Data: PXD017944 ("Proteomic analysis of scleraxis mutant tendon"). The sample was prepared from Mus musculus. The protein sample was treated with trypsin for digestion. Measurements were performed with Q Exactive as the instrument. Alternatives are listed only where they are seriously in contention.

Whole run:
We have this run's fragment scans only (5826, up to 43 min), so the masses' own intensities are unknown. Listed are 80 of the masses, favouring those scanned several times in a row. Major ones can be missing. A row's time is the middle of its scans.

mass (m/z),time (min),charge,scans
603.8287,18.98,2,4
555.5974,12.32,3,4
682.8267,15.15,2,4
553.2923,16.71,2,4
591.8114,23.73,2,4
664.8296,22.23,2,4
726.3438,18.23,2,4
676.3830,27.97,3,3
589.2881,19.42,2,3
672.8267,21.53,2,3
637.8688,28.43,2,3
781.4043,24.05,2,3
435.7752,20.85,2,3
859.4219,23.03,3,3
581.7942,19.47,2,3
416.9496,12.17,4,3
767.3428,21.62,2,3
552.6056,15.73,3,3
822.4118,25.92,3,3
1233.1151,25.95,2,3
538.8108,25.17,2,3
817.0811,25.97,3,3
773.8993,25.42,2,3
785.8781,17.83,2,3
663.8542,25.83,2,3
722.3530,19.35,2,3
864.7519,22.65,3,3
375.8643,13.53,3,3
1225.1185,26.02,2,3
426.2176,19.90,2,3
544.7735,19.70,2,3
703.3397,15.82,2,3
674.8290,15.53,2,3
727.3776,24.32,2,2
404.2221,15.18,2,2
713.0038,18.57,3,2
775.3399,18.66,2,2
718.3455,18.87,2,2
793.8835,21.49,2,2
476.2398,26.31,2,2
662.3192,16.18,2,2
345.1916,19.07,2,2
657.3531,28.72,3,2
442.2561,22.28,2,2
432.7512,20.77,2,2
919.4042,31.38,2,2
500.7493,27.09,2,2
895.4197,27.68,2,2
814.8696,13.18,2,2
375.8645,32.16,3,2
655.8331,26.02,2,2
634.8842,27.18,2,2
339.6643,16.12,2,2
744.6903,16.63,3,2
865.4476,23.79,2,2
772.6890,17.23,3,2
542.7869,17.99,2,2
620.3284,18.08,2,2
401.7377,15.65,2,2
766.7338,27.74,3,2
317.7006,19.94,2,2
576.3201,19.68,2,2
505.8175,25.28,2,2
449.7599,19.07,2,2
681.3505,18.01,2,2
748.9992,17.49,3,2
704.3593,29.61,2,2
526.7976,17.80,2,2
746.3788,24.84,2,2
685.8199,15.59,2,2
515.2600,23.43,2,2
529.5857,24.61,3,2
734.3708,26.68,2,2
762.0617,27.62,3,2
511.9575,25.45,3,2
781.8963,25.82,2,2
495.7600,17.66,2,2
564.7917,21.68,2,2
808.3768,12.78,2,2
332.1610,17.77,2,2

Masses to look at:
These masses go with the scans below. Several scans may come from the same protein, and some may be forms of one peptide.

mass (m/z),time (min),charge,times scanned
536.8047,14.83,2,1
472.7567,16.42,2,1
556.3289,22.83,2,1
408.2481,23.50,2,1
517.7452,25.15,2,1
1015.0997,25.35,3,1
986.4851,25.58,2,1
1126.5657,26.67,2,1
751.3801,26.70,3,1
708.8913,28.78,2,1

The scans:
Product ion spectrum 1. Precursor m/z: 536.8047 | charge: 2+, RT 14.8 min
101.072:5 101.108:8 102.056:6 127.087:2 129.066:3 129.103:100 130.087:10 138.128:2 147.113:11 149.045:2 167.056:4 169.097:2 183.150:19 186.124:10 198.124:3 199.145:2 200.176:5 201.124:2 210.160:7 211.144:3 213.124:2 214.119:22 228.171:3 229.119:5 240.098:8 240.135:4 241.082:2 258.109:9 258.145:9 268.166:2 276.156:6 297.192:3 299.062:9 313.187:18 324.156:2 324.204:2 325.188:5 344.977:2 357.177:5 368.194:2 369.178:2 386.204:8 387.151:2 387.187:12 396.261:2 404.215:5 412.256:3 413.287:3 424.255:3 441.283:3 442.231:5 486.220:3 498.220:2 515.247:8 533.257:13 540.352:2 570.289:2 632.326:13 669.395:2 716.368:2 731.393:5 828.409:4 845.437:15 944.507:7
Top candidate: KVNVVEQEK, probability 0.99
Source protein: Alpha-enolase (Eno1, P17182)
Identified fragments: 129.10 (y1-H2O), 313.19 (VNV internal), 845.44 (y7), 533.26 (y4), 632.33 (y5), 387.19 (y3-NH3), 147.11 (y1), 130.09 (y1-NH3), 258.15 (y2-H2O), 386.20 (y3-H2O), 515.25 (y4-H2O), 101.11 (a1), 210.16 (b2-H2O), 944.51 (y8), 102.06 (imm E), 276.16 (y2), 101.07 (imm Q), 200.18 (a2), 404.22 (y3), 357.18 (VEQ internal), 325.19 (b3-NH3), 731.39 (y6), 442.23 (NVVE internal), 828.41 (y7-NH3), 413.29 (a4), 228.17 (b2), 424.26 (b4-NH3), 486.22 (VEQE internal), 211.14 (b2-NH3), 441.28 (b4), 412.26 (VNVV internal), 540.35 (b5), 669.40 (b6), 387.15 (EQE internal), 324.20 (b3-H2O)

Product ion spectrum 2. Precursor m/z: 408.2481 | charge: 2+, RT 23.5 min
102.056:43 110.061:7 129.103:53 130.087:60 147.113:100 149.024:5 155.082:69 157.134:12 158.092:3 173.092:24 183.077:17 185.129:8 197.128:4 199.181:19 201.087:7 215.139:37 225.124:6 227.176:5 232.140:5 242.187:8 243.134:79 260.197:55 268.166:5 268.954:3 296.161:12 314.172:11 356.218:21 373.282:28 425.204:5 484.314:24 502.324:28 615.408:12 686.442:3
Top candidate: EALELLK, probability 0.90; EALELIK, probability 0.05
The I/L forms fit the peaks equally well.
Source protein: Alpha-enolase (Eno1, P17182) (or a close relative)
Identified fragments for the first candidate: 147.11 (y1), 243.13 (LE internal), 130.09 (y1-NH3), 260.20 (y2), 129.10 (y1-H2O), 102.06 (a1), 215.14 (LE-CO internal), 373.28 (y3), 502.32 (y4), 173.09 (a2), 484.31 (y4-H2O), 356.22 (LEL internal), 199.18 (LL-CO internal), 183.08 (b2-H2O), 157.13 (AL-CO internal), 615.41 (y5), 296.16 (b3-H2O), 314.17 (b3), 185.13 (AL internal), 242.19 (y2-H2O), 201.09 (b2), 225.12 (LE-H2O internal), 425.20 (b4-H2O), 227.18 (LL internal), 686.44 (y6)

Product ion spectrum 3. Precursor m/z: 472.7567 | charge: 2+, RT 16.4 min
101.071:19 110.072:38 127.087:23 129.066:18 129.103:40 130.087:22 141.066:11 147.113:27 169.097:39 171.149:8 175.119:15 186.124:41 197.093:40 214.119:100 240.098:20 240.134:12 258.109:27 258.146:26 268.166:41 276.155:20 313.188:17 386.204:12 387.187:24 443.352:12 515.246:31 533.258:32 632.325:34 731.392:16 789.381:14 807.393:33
Against scan 1, the neutral mass is about 128.10 Da lighter. Shared peaks include scan 1's y1, y2, y4, y5 and y6. Shifted by that mass: that scan's b4 to 313.19 (b3 here).
Top candidate: VNVVEQEK, probability 0.99
Source protein: Alpha-enolase (Eno1, P17182)
Identified fragments: 214.12 (b2), 186.12 (a2), 129.10 (y1-H2O), 197.09 (b2-NH3), 632.33 (y5), 533.26 (y4), 515.25 (y4-H2O), 147.11 (y1), 258.11 (EQ internal), 258.15 (y2-H2O), 387.19 (y3-NH3), 130.09 (y1-NH3), 240.10 (EQ-H2O internal), 276.16 (y2), 101.07 (imm Q), 313.19 (b3), 731.39 (y6), 386.20 (y3-H2O)

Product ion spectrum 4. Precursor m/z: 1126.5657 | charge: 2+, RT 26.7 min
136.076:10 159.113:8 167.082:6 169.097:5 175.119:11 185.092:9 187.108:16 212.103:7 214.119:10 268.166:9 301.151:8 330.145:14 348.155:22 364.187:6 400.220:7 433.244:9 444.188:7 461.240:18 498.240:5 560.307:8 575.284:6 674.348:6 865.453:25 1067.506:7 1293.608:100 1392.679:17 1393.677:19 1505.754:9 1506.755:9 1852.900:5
Top candidate: VSVNPSYLVPESDYTNNVVR, probability 0.90
Source protein: Protein-lysine 6-oxidase (Lox, P28301)
Identified fragments: 1293.61 (y11), 865.45 (y7), 348.16 (PSY internal), 1393.68 (y12+i), 461.24 (PSYL internal), 1392.68 (y12), 187.11 (b2), 330.15 (PSY-H2O internal), 175.12 (y1), 214.12 (VN internal), 136.08 (imm Y), 1506.76 (y13+i), 185.09 (PS internal), 268.17 (b3-H2O), 1505.75 (y13), 560.31 (PSYLV internal), 301.15 (SVN internal), 159.11 (a2), 400.22 (b4), 1067.51 (y9), 212.10 (NP internal), 167.08 (PS-H2O internal), 364.19 (SYL internal), 169.10 (b2-H2O), 1852.90 (y16)

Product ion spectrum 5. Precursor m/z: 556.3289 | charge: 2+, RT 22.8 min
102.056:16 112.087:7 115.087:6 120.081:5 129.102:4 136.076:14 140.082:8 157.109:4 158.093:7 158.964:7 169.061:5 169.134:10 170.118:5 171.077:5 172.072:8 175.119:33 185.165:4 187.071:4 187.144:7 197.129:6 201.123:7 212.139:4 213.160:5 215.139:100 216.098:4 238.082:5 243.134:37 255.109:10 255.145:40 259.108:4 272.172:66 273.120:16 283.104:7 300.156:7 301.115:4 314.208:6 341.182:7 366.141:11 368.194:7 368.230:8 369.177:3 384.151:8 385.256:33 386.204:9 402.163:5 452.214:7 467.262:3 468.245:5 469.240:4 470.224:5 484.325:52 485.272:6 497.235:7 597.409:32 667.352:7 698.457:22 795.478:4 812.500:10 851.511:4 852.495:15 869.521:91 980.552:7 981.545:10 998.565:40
Top candidate: IEGNTLVIPR, probability 0.99
Source protein: Basement membrane-specific heparan sulfate proteoglycan core protein (Hspg2, Q05793)
Identified fragments: 215.14 (a2), 869.52 (y8), 272.17 (y2), 484.33 (y4), 998.57 (y9), 255.15 (y2-NH3), 243.13 (b2), 175.12 (y1), 385.26 (y3), 597.41 (y5), 698.46 (y6), 273.12 (GNT internal), 102.06 (imm E), 852.50 (y8-NH3), 981.55 (y9-NH3), 812.50 (y7), 255.11 (GNT-H2O internal), 386.20 (GNTL internal), 368.23 (y3-NH3), 172.07 (GN internal), 497.24 (b5-H2O), 300.16 (b3), 980.55 (y9-H2O), 158.09 (y1-NH3), 283.10 (EGN-H2O internal), 112.09 (imm R-NH3), 314.21 (TLV internal), 169.06 (EG-H2O internal), 402.16 (EGNT internal), 213.16 (LV internal), 216.10 (NT internal), 795.48 (y7-NH3), 185.17 (LV-CO internal), 157.11 (y1-H2O), 851.51 (y8-H2O), 301.12 (EGN internal), 187.07 (EG internal)

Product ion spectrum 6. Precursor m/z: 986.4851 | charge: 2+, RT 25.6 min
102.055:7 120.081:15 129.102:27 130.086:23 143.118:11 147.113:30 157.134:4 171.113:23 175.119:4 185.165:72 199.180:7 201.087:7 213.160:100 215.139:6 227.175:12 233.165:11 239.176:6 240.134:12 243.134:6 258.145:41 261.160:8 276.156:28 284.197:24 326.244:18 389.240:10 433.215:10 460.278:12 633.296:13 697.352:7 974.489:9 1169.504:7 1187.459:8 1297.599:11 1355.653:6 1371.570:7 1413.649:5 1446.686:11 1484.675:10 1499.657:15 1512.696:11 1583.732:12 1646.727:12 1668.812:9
Top candidate: VLLFSDGNSQGATAEAIEK, carrying a sodium ion in place of a proton (+21.982 Da) at an undetermined site, probability 0.40
Source protein: Collagen alpha-1(VI) chain (Col6a1, Q04857), if the peptide is right
Identified fragments: 213.16 (b2), 185.17 (a2), 258.15 (y2-H2O), 147.11 (y1), 276.16 (y2), 129.10 (y1-H2O), 130.09 (y1-NH3), 326.24 (b3), 120.08 (imm F), 1499.66 (y15), 460.28 (y4), 1646.73 (y16), 227.18 (LL internal), 1583.73 (b16), 1297.60 (y13), 233.17 (LF-CO internal), 1512.70 (b15), 389.24 (y3), 261.16 (LF internal), 199.18 (LL-CO internal), 102.06 (imm E), 243.13 (IE internal), 215.14 (IE-CO internal)

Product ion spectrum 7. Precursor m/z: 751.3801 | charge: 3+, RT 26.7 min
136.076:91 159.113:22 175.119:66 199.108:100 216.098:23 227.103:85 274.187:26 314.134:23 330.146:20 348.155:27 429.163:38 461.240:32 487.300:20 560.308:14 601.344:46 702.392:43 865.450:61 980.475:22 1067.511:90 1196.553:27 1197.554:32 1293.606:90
Same neutral mass as scan 4, in a different charge state and at about the same time. The peaks in common include that scan's y1, y7, y9 and y11.
Top candidate: VSVNPSYLVPESDYTNNVVR, probability 0.99
Source protein: Protein-lysine 6-oxidase (Lox, P28301)
Identified fragments: 199.11 (PE-CO internal), 136.08 (imm Y), 1293.61 (y11), 1067.51 (y9), 227.10 (PE internal), 175.12 (y1), 865.45 (y7), 601.34 (y5), 702.39 (y6), 429.16 (PESD internal), 461.24 (PSYL internal), 1197.55 (y10+i), 348.16 (PSY internal), 1196.55 (y10), 274.19 (y2), 216.10 (TN internal), 314.13 (PES internal), 980.48 (y8), 159.11 (a2), 330.15 (PSY-H2O internal), 487.30 (y4), 560.31 (PSYLV internal)

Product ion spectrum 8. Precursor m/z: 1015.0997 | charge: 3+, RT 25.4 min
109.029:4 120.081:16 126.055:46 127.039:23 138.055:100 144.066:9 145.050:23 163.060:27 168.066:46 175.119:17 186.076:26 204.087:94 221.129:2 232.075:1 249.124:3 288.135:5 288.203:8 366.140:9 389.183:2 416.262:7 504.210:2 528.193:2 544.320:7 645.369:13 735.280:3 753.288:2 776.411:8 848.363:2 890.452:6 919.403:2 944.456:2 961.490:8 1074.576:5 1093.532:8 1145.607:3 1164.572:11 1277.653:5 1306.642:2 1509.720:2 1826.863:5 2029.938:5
Top candidate: GTFTDC(+57.02)ALAN(+1216.42)MTQQIR, probability 0.90
Source protein: Collagen alpha-2(VI) chain (Col6a2, Q02788)
Identified fragments: 138.06 (oxonium HexNAc fragment), 204.09 (oxonium HexNAc), 168.07 (oxonium HexNAc-2H2O), 186.08 (oxonium HexNAc-H2O), 175.12 (y1), 120.08 (imm F), 645.37 (y5), 144.07 (oxonium HexNAc fragment), 366.14 (oxonium HexHexNAc), 288.20 (y2), 776.41 (y6), 961.49 (y8), 416.26 (y3), 544.32 (y4), 890.45 (y7), 288.14 (b3-H2O), 1826.86 (Y0), 2029.94 (Y1), 1074.58 (y9), 735.28 (b7-H2O), 249.12 (TF internal), 1145.61 (y10), 504.21 (b5-H2O), 221.13 (TF-CO internal), 528.19 (oxonium Hex2HexNAc), 753.29 (b7), 848.36 (b8-H2O), 919.40 (b9-H2O), 389.18 (b4-H2O), 944.46 (y8-NH3), 232.08 (C(+57.02)A internal)

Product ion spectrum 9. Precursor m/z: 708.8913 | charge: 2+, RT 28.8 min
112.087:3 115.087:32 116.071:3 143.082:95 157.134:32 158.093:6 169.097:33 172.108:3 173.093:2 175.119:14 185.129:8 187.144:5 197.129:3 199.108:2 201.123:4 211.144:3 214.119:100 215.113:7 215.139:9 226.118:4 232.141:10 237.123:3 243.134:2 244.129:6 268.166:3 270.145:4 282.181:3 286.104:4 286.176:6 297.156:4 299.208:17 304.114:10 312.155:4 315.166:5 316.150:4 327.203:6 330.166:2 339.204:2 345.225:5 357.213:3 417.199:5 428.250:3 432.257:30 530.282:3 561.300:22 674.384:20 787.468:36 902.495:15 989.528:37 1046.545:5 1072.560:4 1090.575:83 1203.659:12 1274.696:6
Top candidate: AAAITSDLLESLGR, probability 0.99
Source protein: Periostin (Postn, Q62009)
Identified fragments: 214.12 (b3), 143.08 (b2), 1090.58 (y10), 989.53 (y9), 787.47 (y7), 115.09 (a2), 157.13 (AI-CO internal), 432.26 (y4), 561.30 (y5), 674.38 (y6), 299.21 (a4), 902.50 (y8), 175.12 (y1), 1203.66 (y11), 232.14 (y2), 304.11 (TSD internal), 215.14 (IT internal), 185.13 (AI internal), 215.11 (y2-NH3), 286.18 (AIT internal), 327.20 (b4), 1274.70 (y12), 158.09 (y1-NH3), 417.20 (ITSD internal), 187.14 (IT-CO internal), 345.23 (y3), 312.16 (LES-H2O internal), 1072.56 (b11), 316.15 (SDL internal), 201.12 (SL internal), 286.10 (TSD-H2O internal), 197.13 (IT-H2O internal), 268.17 (AIT-H2O internal), 357.21 (AAIT internal), 428.25 (b5), 112.09 (imm R-NH3), 243.13 (LE internal), 330.17 (LES internal)

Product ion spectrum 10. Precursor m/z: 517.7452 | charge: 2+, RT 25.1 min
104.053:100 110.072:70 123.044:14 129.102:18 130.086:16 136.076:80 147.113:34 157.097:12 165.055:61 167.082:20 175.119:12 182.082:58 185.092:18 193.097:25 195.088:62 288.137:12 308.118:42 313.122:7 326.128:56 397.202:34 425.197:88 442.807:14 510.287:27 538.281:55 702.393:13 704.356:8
Top candidate: HGMVIPSMY, probability 0.99
Source protein: Periostin (Postn, Q62009)
Identified fragments: 104.05 (imm M), 425.20 (b4), 136.08 (imm Y), 110.07 (imm H), 195.09 (b2), 182.08 (y1), 326.13 (b3), 538.28 (b5), 308.12 (b3-H2O), 397.20 (a4), 510.29 (a5), 167.08 (PS-H2O internal), 185.09 (PS internal), 288.14 (GMV internal), 157.10 (PS-CO internal), 704.36 (b7-H2O), 313.12 (y2)

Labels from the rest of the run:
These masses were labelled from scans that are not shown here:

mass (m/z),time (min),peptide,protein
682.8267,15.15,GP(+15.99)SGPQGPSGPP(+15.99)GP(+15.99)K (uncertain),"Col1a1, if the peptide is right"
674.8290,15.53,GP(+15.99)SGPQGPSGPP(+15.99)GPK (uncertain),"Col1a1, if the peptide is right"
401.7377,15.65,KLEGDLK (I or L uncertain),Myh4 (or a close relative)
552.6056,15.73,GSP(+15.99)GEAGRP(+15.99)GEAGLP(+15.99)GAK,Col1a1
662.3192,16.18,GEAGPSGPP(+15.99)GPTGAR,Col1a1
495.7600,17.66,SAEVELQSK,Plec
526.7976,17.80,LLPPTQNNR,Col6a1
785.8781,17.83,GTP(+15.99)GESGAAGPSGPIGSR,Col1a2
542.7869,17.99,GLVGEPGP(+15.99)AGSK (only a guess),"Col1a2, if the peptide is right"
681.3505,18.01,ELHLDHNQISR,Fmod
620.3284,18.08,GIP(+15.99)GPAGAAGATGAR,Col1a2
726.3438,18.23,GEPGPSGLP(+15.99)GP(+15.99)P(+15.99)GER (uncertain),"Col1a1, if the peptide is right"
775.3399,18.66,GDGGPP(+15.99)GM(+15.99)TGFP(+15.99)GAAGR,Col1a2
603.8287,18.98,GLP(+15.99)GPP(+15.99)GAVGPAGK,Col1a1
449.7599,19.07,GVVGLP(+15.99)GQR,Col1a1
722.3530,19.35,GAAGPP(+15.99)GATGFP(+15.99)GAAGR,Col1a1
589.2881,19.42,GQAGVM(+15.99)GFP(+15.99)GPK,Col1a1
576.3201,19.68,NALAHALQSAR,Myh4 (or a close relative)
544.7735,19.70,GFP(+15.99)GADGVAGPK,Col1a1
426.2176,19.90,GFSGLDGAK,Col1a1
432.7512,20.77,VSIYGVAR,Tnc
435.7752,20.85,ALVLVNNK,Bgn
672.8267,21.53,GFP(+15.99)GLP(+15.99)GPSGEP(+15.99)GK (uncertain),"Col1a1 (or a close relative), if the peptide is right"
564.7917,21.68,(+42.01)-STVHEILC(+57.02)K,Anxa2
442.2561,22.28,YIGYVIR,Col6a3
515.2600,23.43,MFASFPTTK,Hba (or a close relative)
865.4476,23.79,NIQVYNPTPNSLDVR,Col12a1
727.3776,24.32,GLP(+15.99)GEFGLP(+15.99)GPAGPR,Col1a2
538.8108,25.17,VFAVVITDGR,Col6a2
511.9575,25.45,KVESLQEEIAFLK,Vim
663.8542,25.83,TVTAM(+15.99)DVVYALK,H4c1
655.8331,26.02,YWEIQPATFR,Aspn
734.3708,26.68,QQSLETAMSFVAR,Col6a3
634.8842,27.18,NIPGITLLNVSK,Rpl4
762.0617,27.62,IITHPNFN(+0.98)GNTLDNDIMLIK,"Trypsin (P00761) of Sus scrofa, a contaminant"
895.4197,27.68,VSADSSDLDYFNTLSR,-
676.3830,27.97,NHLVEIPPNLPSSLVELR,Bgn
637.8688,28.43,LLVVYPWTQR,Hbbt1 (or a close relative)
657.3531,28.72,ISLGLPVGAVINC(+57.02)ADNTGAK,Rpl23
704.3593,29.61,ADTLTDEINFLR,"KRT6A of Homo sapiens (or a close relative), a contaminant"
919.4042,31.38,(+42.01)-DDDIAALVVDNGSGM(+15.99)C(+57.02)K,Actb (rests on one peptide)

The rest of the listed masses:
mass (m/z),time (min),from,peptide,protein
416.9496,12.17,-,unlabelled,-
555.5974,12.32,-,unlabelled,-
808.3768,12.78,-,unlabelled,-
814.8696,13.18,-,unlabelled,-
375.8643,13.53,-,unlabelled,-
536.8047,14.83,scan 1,KVNVVEQEK,Eno1
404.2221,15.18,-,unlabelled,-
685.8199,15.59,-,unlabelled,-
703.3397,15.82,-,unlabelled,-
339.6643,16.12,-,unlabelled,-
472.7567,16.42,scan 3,VNVVEQEK,Eno1
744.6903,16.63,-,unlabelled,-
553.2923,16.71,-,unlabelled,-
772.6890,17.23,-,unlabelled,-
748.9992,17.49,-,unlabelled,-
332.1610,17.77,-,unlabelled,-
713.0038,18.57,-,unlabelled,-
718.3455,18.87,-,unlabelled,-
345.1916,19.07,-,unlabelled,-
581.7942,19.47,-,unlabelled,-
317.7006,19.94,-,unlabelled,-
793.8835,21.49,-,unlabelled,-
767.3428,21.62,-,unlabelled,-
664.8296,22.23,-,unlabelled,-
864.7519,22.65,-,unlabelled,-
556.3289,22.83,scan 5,IEGNTLVIPR,Hspg2
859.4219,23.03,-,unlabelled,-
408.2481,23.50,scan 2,EALELLK,Eno1 (or a close relative)
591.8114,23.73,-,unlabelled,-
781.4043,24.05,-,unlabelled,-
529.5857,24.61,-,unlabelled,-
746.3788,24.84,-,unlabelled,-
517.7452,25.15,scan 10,HGMVIPSMY,Postn
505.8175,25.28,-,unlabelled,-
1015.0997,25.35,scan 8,GTFTDC(+57.02)ALAN(+1216.42)MTQQIR,Col6a2
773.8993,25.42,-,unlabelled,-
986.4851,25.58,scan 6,VLLFSDGNSQGATAEAIEK with a sodium ion in place of a proton (+21.982 Da) (unlocalised) (only a guess),"Col6a1, if the peptide is right"
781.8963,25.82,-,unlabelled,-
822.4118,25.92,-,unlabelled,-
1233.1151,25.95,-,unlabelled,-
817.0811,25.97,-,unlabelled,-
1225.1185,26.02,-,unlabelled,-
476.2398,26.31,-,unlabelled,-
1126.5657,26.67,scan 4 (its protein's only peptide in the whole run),VSVNPSYLVPESDYTNNVVR,Lox (rests on one peptide)
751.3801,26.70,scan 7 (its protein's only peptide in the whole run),VSVNPSYLVPESDYTNNVVR,Lox (rests on one peptide)
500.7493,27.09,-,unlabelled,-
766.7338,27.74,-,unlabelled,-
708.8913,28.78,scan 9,AAAITSDLLESLGR,Postn
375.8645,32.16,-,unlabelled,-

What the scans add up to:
- Scans 1, 2 and 3: 3 peptides of Alpha-enolase (Eno1, P17182). These scans cover residues 81-89 and 222-228 of its 434 residues. 1 of the peptides could also come from a close relative.
- Scans 9 and 10: 2 peptides of Periostin (Postn, Q62009). These scans cover residues 183-191 and 254-267 of its 838 residues.